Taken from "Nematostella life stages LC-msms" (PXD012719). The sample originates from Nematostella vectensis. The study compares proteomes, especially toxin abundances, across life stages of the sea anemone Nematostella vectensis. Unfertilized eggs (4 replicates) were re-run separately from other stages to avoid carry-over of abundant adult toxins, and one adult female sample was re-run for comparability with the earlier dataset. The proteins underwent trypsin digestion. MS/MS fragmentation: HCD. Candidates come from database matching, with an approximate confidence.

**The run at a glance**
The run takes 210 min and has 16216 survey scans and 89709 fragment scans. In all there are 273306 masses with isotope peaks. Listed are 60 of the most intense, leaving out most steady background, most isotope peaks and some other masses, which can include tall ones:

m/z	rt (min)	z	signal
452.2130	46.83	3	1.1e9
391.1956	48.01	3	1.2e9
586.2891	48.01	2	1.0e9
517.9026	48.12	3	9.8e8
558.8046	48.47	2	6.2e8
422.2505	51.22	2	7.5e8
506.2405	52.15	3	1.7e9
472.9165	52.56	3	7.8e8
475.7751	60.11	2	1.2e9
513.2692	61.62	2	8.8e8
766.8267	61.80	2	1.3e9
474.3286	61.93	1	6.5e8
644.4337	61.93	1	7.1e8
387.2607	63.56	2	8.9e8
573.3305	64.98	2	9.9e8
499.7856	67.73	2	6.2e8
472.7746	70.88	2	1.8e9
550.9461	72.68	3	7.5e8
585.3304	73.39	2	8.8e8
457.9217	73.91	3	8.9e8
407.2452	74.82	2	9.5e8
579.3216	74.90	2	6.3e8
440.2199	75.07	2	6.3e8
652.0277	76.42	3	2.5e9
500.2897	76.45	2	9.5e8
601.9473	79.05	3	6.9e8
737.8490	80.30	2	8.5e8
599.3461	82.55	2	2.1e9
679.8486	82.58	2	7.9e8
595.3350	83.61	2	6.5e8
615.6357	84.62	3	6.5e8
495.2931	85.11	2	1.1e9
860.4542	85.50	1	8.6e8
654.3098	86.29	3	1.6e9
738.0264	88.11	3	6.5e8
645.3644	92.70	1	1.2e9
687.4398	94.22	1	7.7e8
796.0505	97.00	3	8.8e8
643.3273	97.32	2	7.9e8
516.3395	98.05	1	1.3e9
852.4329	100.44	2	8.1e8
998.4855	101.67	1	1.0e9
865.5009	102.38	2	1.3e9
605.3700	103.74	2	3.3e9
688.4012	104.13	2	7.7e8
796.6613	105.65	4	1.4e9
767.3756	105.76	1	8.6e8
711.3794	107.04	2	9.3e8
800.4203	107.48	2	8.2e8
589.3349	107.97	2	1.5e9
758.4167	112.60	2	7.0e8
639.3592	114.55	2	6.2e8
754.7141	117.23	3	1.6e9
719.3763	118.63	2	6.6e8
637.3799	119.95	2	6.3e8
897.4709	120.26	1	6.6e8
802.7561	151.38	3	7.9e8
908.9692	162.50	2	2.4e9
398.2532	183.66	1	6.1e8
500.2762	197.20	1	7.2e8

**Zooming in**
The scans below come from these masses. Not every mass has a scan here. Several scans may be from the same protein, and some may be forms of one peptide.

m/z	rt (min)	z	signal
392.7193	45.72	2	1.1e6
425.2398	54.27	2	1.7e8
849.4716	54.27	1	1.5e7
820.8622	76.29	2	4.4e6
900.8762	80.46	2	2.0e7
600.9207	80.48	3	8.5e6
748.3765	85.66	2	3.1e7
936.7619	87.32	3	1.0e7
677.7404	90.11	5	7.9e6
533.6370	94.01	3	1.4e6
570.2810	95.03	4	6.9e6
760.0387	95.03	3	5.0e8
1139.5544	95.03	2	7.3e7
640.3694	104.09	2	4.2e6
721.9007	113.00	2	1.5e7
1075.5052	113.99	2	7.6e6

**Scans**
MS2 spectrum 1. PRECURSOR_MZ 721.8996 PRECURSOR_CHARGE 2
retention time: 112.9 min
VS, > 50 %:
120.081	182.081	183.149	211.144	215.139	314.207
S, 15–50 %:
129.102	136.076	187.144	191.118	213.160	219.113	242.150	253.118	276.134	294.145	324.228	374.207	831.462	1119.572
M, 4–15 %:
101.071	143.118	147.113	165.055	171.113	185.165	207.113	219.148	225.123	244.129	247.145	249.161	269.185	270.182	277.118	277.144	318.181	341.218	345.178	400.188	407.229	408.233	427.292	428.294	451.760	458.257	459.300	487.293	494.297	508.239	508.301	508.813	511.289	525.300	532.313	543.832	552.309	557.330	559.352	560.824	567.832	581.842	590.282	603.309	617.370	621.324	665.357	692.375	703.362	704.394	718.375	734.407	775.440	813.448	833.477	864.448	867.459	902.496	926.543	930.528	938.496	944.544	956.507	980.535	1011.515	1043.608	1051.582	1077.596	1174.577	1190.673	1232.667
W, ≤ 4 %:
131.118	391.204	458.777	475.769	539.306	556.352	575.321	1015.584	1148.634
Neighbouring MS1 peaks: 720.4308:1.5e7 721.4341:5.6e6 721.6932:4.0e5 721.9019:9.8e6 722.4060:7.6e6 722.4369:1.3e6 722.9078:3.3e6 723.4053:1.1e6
Peak annotations:
182.081	y1
253.118	y2
400.188	y3
956.507	y8
1119.572	y9
665.357	y11++
211.144	b2
324.228	b3
487.293	b4
703.362	b6
831.462	b7
944.544	b8
1043.608	b9
1190.673	b10
938.496	y8-H2O
813.448	b7-H2O
407.229	b7-H2O++
926.543	b8-H2O
183.149	a2
459.300	a4
185.165	internal IV-CO
191.118	internal FA-CO
213.160	internal IV
219.113	internal FA
219.148	internal VF-CO
244.129	internal DK
247.145	internal VF
318.181	internal VFA
345.178	internal TDK
374.207	internal PIY
508.239	internal YTDK
590.282	internal PIYTD
718.375	internal PIYTDK
120.081	immonium F
136.076	immonium Y
Sequence: LPIYTDKIVFAY
Match confidence: 0.99
Protein: Uncharacterized protein (NEMVEDRAFT_v1g93924, A7RUG0)

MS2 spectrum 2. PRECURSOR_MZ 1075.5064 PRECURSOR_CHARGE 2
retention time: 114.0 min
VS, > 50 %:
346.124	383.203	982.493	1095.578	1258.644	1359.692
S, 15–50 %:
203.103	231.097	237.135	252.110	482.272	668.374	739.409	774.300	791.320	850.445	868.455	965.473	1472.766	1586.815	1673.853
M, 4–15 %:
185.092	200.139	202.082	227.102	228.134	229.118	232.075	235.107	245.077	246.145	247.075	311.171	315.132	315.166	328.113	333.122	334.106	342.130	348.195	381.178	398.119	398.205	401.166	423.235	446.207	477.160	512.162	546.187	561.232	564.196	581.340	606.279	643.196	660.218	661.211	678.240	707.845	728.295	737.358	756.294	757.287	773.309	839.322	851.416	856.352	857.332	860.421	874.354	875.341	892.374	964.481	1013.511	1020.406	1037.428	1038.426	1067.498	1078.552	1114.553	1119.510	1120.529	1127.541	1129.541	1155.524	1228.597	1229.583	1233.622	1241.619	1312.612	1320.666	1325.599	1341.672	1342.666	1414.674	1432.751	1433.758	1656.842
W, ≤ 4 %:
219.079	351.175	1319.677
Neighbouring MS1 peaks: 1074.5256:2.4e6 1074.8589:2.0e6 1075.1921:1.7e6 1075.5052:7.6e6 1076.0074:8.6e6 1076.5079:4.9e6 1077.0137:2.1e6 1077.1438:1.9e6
Peak annotations:
246.145	y2
383.203	y3
482.272	y4
581.340	y5
668.374	y6
739.409	y7
868.455	y8
982.493	y9
1095.578	y10
1258.644	y11
1359.692	y12
1472.766	y13
1586.815	y14
1673.853	y15
231.097	b2
346.124	b3
477.160	b4
564.196	b5
678.240	b6
791.320	b7
892.374	b8
228.134	y2-H2O
229.118	y2-NH3
850.445	y8-H2O
964.481	y9-H2O
965.473	y9-NH3
1078.552	y10-NH3
1241.619	y11-NH3
1341.672	y12-H2O
1342.666	y12-NH3
328.113	b3-H2O
546.187	b5-H2O
661.211	b6-NH3
773.309	b7-H2O
774.300	b7-NH3
874.354	b8-H2O
875.341	b8-NH3
1037.428	b9-H2O
203.103	a2
202.082	internal SN
219.079	internal MS
237.135	internal VH
245.077	internal ED
247.075	internal DM
252.110	internal HN
315.132	internal NEA
315.166	internal SNL
333.122	internal MSN
334.106	internal DMS
351.175	internal VHN
423.235	internal SVVH
446.207	internal MSNL
1038.426	b9-H2O isotope
Sequence: TEDMSNLTYLNEASVVHNL
Match confidence: 0.99
Protein: Uncharacterized protein (NEMVEDRAFT_v1g93924, A7RUG0)

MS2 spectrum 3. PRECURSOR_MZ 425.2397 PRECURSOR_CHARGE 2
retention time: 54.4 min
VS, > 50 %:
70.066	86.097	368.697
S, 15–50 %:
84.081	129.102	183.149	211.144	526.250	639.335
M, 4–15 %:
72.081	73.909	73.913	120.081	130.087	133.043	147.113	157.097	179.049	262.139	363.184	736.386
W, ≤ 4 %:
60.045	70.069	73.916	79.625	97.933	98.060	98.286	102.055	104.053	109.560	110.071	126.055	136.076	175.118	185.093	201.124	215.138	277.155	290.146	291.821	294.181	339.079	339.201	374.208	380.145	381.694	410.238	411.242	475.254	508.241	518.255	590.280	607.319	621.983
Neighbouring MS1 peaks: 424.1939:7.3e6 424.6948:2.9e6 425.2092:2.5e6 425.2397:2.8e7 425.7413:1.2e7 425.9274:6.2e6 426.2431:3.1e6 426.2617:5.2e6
Relative to scan 1, this peptide measures about 593.32 Da lighter. Recurring here: that scan's b2. Moved by the same mass, divided by the ion's charge: that scan's y8 to 363.184 (y3 here), y9 to 526.250 (y4 here), y11++ to 368.697 (y6++ here).
Peak annotations:
147.113	y1
262.139	y2
363.184	y3
526.250	y4
639.335	y5
736.386	y6
368.697	y6++
211.144	b2
129.102	y1-H2O
130.087	y1-NH3
508.241	y4-H2O
183.149	a2
277.155	internal IY
374.208	internal PIY
380.145	internal YTD
475.254	internal PIYT
590.280	internal PIYTD
70.066	immonium P
84.081	immonium K-NH3
86.097	immonium L/I
136.076	immonium Y
Sequence: LPIYTDK
Match confidence: 0.99
Protein: Uncharacterized protein (NEMVEDRAFT_v1g93924, A7RUG0)

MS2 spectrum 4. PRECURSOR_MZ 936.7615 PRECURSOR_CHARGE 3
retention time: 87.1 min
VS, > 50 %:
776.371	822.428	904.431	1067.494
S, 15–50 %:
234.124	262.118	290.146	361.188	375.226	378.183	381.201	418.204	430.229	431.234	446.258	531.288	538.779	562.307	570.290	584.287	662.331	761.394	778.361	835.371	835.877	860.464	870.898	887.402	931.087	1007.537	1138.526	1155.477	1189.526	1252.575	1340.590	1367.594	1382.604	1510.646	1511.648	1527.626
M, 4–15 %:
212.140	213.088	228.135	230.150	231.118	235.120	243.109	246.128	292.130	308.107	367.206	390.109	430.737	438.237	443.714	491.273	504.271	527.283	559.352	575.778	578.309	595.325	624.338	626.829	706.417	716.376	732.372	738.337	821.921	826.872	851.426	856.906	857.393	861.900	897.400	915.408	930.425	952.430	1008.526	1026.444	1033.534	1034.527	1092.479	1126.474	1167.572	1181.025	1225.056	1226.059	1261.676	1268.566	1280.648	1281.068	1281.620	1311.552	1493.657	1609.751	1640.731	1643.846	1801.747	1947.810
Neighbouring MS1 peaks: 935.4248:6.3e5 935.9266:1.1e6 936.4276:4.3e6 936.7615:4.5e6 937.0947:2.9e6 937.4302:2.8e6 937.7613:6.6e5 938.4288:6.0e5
Peak annotations:
290.146	y2
418.204	y3
531.288	y4
662.331	y5
776.371	y6
904.431	y7
1067.494	y8
1138.526	y9
1252.575	y10
1367.594	y11
1527.626	y12
1640.731	y13
1947.810	y15
1092.479	y17++
1189.526	y19++
1225.056	y20++
230.150	b2
430.229	b4
527.283	b5
624.338	b6
761.394	b7
381.201	b7++
860.464	b8
430.737	b8++
1007.537	b9
504.271	b9++
1167.572	b10
584.287	b10++
1280.648	b11
778.361	b13++
835.371	b14++
870.898	b15++
952.430	b16++
887.402	y7-NH3
443.714	y7-H2O++
1181.025	y19-NH3++
1281.068	y21-NH3++
212.140	b2-H2O
575.778	b10-NH3++
826.872	b14-NH3++
861.900	b15-H2O++
930.425	precursor-H2O+++
235.120	internal PH
243.109	internal QN
292.130	internal YQ
308.107	internal FC[+57.0215]
390.109	internal C[+57.0215]DN
578.309	internal PPHVF
738.337	internal PPHVFC[+57.0215]
431.234	b8++ isotope
835.877	b14++ isotope
Sequence: KTEAPPHVFC[+57.0215]IC[+57.0215]DNAYQNMLQDR selected as M+1
Match confidence: 0.99
Protein: Uncharacterized protein (NEMVEDRAFT_v1g93924, A7RUG0)

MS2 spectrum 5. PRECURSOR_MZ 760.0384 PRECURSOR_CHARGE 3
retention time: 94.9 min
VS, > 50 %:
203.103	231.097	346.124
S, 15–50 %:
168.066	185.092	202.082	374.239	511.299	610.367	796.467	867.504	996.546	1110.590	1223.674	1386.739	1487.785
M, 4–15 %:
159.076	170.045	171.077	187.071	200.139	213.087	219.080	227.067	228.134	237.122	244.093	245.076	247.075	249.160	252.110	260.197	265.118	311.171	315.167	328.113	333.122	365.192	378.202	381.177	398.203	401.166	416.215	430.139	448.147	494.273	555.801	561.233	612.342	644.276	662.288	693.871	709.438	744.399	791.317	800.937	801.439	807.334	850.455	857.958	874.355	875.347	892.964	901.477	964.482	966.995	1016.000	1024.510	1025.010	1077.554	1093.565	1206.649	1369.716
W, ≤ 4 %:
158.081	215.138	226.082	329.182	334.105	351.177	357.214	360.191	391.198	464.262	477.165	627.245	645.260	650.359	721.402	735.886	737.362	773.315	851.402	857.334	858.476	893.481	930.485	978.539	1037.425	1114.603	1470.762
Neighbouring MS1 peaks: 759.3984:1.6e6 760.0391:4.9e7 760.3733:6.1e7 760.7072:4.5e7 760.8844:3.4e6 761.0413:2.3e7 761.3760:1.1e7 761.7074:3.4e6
Relative to scan 2, this peptide measures about 128.10 Da heavier. Shared peaks include that scan's b2, b3, b4 and b7. Shifted by that mass: that scan's y2 to 374.239 (y3 here), y3 to 511.299 (y4 here), y4 to 610.367 (y5 here), y5 to 709.438 (y6 here), y6 to 796.467 (y7 here).
Peak annotations:
260.197	y2
374.239	y3
511.299	y4
610.367	y5
709.438	y6
796.467	y7
867.504	y8
996.546	y9
1110.590	y10
555.801	y10++
1223.674	y11
612.342	y11++
1386.739	y12
693.871	y12++
1487.785	y13
744.399	y13++
800.937	y14++
857.958	y15++
901.477	y16++
966.995	y17++
1024.510	y18++
231.097	b2
346.124	b3
477.165	b4
791.317	b7
357.214	y3-NH3
494.273	y4-NH3
978.539	y9-H2O
1093.565	y10-NH3
1206.649	y11-NH3
1369.716	y12-NH3
1470.762	y13-NH3
735.886	y13-NH3++
892.964	y16-NH3++
1016.000	y18-NH3++
213.087	b2-H2O
328.113	b3-H2O
773.315	b7-H2O
874.355	b8-H2O
875.347	b8-NH3
1037.425	b9-H2O
203.103	a2
159.076	internal AS
200.139	internal NL-CO
202.082	internal SN
215.138	internal LT
219.080	internal MS
226.082	internal NE-H2O
227.067	internal ED-H2O
228.134	internal NL
237.122	internal TY-CO
244.093	internal NE
245.076	internal ED
247.075	internal DM
252.110	internal HN
265.118	internal TY
311.171	internal NLT-H2O
315.167	internal SNL
329.182	internal NLT
333.122	internal MSN
334.105	internal DMS
351.177	internal VHN
360.191	internal LTY-H2O
365.192	internal HNL
378.202	internal LTY
391.198	internal YLN
416.215	internal SNLT
448.147	internal DMSN
464.262	internal VHNL
801.439	y14++ isotope
1025.010	y18++ isotope
Sequence: TEDMSNLTYLNEASVVHNLK
Match confidence: 0.99
Protein: Uncharacterized protein (NEMVEDRAFT_v1g93924, A7RUG0)

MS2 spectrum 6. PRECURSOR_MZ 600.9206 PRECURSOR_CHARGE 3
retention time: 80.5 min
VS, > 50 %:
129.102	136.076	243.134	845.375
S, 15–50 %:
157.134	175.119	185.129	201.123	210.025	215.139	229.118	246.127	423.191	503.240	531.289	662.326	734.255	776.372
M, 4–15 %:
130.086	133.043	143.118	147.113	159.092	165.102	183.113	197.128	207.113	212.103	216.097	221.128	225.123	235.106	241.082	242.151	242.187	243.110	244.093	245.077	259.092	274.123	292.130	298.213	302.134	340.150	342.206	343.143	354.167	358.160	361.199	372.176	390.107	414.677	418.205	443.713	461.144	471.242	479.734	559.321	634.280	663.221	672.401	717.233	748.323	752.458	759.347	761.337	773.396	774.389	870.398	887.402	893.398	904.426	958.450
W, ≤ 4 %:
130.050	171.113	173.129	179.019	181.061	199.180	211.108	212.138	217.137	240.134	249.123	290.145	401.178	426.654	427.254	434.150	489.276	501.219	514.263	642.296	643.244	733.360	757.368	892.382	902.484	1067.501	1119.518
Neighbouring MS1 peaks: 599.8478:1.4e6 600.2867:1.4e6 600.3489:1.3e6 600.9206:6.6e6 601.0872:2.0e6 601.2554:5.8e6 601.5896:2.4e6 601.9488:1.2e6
Peak annotations:
175.119	y1
290.145	y2
418.205	y3
531.289	y4
662.326	y5
776.372	y6
904.426	y7
1067.501	y8
274.123	b2
434.150	b3
663.221	b5
734.255	b6
401.178	y3-NH3
514.263	y4-NH3
759.347	y6-NH3
887.402	y7-NH3
443.713	y7-H2O++
717.233	b6-NH3
133.043	a1
246.127	a2
390.107	internal C[+57.0215]DN
461.144	internal C[+57.0215]DNA
136.076	immonium Y
Sequence: C[+57.0215]IC[+57.0215]DNAYQNMLQDR
Match confidence: 0.99
Protein: Uncharacterized protein (NEMVEDRAFT_v1g93924, A7RUG0)

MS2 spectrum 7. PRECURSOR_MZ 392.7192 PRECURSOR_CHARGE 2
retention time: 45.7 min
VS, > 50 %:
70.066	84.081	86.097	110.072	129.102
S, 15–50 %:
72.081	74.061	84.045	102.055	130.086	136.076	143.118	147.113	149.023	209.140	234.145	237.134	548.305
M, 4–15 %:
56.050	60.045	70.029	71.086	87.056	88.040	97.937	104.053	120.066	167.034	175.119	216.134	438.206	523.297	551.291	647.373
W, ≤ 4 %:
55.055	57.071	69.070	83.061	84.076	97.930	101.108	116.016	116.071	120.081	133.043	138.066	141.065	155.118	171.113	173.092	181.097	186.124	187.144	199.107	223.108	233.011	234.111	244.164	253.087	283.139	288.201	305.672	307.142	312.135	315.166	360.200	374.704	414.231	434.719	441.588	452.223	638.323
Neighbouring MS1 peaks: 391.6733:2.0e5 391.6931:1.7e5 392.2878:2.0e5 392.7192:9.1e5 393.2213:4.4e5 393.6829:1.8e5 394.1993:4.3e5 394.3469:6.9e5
Peak annotations:
147.113	y1
234.145	y2
548.305	y6
647.373	y7
237.134	b2
438.206	b5
551.291	b6
638.323	b7
129.102	y1-H2O
130.086	y1-NH3
216.134	y2-H2O
209.140	a2
523.297	a6
143.118	internal GI-CO
171.113	internal GI
315.166	internal SGGI
60.045	immonium S
72.081	immonium V
84.081	immonium K-NH3
86.097	immonium L/I
101.108	immonium K
110.072	immonium H
Sequence: HVSGGISK
Match confidence: 0.95
Protein: Uncharacterized protein (NEMVEDRAFT_v1g93924, A7RUG0)

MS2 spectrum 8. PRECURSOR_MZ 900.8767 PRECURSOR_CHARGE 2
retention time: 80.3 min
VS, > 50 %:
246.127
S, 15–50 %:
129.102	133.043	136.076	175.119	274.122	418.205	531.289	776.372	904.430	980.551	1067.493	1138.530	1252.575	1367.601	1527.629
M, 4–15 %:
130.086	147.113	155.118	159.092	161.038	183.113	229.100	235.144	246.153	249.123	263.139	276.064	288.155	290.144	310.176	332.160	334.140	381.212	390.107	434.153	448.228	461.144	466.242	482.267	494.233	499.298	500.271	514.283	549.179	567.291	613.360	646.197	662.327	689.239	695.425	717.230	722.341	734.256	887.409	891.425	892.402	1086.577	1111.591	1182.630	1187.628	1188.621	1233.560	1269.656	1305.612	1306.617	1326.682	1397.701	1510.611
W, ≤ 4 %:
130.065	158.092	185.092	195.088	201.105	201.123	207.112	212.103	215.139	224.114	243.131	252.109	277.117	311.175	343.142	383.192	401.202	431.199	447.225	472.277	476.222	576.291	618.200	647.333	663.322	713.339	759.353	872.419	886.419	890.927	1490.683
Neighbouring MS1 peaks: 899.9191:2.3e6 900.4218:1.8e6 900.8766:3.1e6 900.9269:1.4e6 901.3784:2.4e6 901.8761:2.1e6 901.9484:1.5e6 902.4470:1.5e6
The same neutral mass as scan 6, in a different charge state and at about the same time. Shared peaks include that scan's y1, y2, y3, y4, y5, y6, y7 and y8.
Peak annotations:
175.119	y1
290.144	y2
418.205	y3
531.289	y4
662.327	y5
776.372	y6
904.430	y7
1067.493	y8
1138.530	y9
1252.575	y10
1367.601	y11
1527.629	y12
274.122	b2
434.153	b3
549.179	b4
734.256	b6
158.092	y1-NH3
886.419	y7-H2O
887.409	y7-NH3
1510.611	y12-NH3
646.197	b5-NH3
717.230	b6-NH3
133.043	a1
246.127	a2
276.064	internal C[+57.0215]D
390.107	internal C[+57.0215]DN
461.144	internal C[+57.0215]DNA
136.076	immonium Y
Sequence: C[+57.0215]IC[+57.0215]DNAYQNMLQDR
Match confidence: 0.99
Protein: Uncharacterized protein (NEMVEDRAFT_v1g93924, A7RUG0)

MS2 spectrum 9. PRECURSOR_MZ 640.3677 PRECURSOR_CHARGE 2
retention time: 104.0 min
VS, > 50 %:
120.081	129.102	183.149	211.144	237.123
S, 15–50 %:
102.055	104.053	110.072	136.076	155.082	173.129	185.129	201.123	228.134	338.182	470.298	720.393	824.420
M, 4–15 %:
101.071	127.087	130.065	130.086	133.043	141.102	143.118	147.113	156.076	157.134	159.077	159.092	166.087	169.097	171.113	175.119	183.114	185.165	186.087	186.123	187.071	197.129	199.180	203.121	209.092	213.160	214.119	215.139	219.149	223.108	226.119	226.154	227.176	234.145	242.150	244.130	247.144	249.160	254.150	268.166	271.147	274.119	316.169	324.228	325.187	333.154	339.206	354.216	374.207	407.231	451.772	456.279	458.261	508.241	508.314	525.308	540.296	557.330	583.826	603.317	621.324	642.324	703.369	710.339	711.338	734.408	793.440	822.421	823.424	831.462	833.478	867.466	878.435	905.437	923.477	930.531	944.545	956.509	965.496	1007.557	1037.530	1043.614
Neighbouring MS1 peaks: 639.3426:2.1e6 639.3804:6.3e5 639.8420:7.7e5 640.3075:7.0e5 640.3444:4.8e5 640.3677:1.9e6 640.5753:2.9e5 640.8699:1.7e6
Relative to scan 1, the neutral mass is about 163.06 Da lighter. Recurring here: that scan's b2, b3, b6, b7, b8 and b9. Moved by the same mass, divided by the ion's charge: that scan's y3 to 237.123 (y2 here), y8 to 793.440 (y7 here), y9 to 956.509 (y8 here), y11++ to 583.826 (y10++ here).
Peak annotations:
237.123	y2
793.440	y7
956.509	y8
583.826	y10++
211.144	b2
324.228	b3
703.369	b6
831.462	b7
944.545	b8
1043.614	b9
407.231	b7-H2O++
183.149	a2
374.207	internal PIY
456.279	internal DKIV
458.261	internal TDKI
508.241	internal YTDK
120.081	immonium F
136.076	immonium Y
Sequence: LPIYTDKIVFA
Match confidence: 0.99
Protein: Uncharacterized protein (NEMVEDRAFT_v1g93924, A7RUG0)

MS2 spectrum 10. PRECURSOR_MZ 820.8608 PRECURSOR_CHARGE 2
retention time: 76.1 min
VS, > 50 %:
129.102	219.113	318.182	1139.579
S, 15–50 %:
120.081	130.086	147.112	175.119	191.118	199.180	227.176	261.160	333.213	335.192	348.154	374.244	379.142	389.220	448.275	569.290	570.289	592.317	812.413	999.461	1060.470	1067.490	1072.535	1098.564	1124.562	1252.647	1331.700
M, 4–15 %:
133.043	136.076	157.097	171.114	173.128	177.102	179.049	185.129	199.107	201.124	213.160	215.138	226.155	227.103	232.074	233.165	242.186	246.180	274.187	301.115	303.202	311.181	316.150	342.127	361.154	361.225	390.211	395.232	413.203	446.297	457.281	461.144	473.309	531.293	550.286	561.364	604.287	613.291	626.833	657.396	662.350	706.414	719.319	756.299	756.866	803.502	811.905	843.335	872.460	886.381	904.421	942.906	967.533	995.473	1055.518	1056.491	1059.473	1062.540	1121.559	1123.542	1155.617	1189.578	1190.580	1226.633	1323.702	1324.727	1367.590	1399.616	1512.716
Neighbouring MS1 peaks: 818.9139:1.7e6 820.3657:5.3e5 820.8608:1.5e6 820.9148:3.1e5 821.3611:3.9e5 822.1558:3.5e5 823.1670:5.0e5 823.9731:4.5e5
Peak annotations:
175.119	y1
531.293	y4
904.421	y7
1067.490	y8
1367.590	y11
361.154	a3
133.043	immonium C(cam)
136.076	immonium Y
Sequence: IC[+57.0215]DNAYQNMLQDR
Match confidence: 0.50
Other contenders: something else (prob. 0.50)
Protein: Uncharacterized protein (NEMVEDRAFT_v1g93924, A7RUG0), if the peptide is right

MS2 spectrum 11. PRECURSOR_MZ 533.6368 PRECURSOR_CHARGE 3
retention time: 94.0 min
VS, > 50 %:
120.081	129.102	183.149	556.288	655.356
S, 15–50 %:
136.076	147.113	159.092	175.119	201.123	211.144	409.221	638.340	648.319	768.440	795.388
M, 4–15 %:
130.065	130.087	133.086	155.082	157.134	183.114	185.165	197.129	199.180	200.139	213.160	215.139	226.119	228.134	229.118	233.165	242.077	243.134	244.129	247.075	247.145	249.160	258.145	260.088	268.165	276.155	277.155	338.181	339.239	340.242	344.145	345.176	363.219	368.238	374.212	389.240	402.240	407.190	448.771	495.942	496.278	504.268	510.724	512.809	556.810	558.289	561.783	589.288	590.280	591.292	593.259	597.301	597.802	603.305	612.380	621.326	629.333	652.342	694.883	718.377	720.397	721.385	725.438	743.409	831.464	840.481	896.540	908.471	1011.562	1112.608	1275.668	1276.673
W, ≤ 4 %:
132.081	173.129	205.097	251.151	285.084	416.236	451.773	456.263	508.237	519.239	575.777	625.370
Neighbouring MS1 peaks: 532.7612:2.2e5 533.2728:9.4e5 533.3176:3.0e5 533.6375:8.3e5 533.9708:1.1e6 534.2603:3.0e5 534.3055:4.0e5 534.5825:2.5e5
Relative to scan 1, the neutral mass is about 156.10 Da heavier. The peaks in common include scan 1's b2 and b7. Moved by the same mass: that scan's y1 to 338.181 (y2 here), y2 to 409.221 (y3 here), y3 to 556.288 (y4 here), y8 to 1112.608 (y9 here), y9 to 1275.668 (y10 here).
Peak annotations:
175.119	y1
338.181	y2
409.221	y3
556.288	y4
655.356	y5
768.440	y6
896.540	y7
448.771	y7++
1011.562	y8
1112.608	y9
556.810	y9++
1275.668	y10
638.340	y10++
694.883	y11++
743.409	y12++
495.942	y12+++
211.144	b2
831.464	b7
416.236	b7++
629.333	y10-H2O++
183.149	a2
185.165	internal IV-CO
213.160	internal IV
244.129	internal DK
247.145	internal VF
249.160	internal IY-CO
277.155	internal IY
345.176	internal TDK
508.237	internal YTDK
590.280	internal PIYTD
718.377	internal PIYTDK
120.081	immonium F
136.076	immonium Y
496.278	y12+++ isotope
1276.673	y10 isotope
Sequence: LPIYTDKIVFAYR
Match confidence: 0.99
Protein: Uncharacterized protein (NEMVEDRAFT_v1g93924, A7RUG0)
Apparently also in the isolation window: KYDWKDSNLALFGSDLEK (4+, m/z 533.02): y1 147.113, y2 276.155, y3 389.240, b3 407.190, y4 504.268, y6 648.319, y7 795.388, y8 908.471

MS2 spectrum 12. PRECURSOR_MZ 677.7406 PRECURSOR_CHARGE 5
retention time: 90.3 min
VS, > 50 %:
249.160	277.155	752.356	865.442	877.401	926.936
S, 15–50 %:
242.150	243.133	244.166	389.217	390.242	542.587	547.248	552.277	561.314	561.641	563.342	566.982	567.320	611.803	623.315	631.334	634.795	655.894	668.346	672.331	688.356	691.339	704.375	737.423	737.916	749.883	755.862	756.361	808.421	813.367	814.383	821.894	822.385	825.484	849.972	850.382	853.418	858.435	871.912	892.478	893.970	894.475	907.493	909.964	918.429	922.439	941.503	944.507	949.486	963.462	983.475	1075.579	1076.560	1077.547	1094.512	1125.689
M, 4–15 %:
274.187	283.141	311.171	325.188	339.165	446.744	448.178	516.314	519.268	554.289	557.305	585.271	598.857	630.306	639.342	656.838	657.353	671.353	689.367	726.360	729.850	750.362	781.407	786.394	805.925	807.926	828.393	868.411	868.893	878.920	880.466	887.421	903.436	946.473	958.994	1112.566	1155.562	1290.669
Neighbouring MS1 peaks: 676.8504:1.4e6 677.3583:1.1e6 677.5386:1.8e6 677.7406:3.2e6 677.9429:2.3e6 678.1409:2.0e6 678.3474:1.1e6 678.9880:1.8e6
Peak annotations:
389.217	y4
552.277	y5
623.315	y6
752.356	y7
865.442	y8
1075.579	y10
1290.669	y12
634.795	b12++
691.339	b13++
755.862	b14++
813.367	b15++
542.587	b15+++
877.401	b16++
585.271	b16+++
926.936	b17++
983.475	b18++
868.893	b16-NH3++
918.429	b17-NH3++
325.188	internal NPI
756.361	b14++ isotope
Sequence: ADEEHKKQTGGSLEDQVIQTNPILEAYGNAK selected as M+1
Match confidence: 0.85
Other contenders: something else (prob. 0.15)
Protein: Uncharacterized protein (NEMVEDRAFT_v1g93924, A7RUG0)

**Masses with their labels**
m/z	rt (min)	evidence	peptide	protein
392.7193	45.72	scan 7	HVSGGISK	Uncharacterized protein (A7RUG0)
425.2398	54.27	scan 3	LPIYTDK	Uncharacterized protein (A7RUG0)
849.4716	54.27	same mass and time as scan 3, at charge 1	LPIYTDK	Uncharacterized protein (A7RUG0)
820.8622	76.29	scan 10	IC[+57.0215]DNAYQNMLQDR (only a guess)	Uncharacterized protein (A7RUG0), if the peptide is right
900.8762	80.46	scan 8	C[+57.0215]IC[+57.0215]DNAYQNMLQDR	Uncharacterized protein (A7RUG0)
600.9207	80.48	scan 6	C[+57.0215]IC[+57.0215]DNAYQNMLQDR	Uncharacterized protein (A7RUG0)
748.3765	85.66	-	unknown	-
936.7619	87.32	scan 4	KTEAPPHVFC[+57.0215]IC[+57.0215]DNAYQNMLQDR selected as M+1	Uncharacterized protein (A7RUG0)
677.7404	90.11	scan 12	ADEEHKKQTGGSLEDQVIQTNPILEAYGNAK selected as M+1	Uncharacterized protein (A7RUG0)
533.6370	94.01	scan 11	LPIYTDKIVFAYR	Uncharacterized protein (A7RUG0)
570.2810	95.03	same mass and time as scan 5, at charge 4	TEDMSNLTYLNEASVVHNLK	Uncharacterized protein (A7RUG0)
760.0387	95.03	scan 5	TEDMSNLTYLNEASVVHNLK	Uncharacterized protein (A7RUG0)
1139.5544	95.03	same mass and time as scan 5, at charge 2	TEDMSNLTYLNEASVVHNLK	Uncharacterized protein (A7RUG0)
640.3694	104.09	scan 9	LPIYTDKIVFA	Uncharacterized protein (A7RUG0)
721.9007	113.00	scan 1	LPIYTDKIVFAY	Uncharacterized protein (A7RUG0)
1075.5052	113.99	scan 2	TEDMSNLTYLNEASVVHNL	Uncharacterized protein (A7RUG0)

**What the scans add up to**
- Scans 1, 2, 3, 4, 5, 6, 7, 8, 9, 11 and 12: 10 peptides of Uncharacterized protein (NEMVEDRAFT_v1g93924, A7RUG0). These scans cover residues 82-101, 126-138, 142-164 and 192-230 of its 521 residues. Scan 10 may belong here too.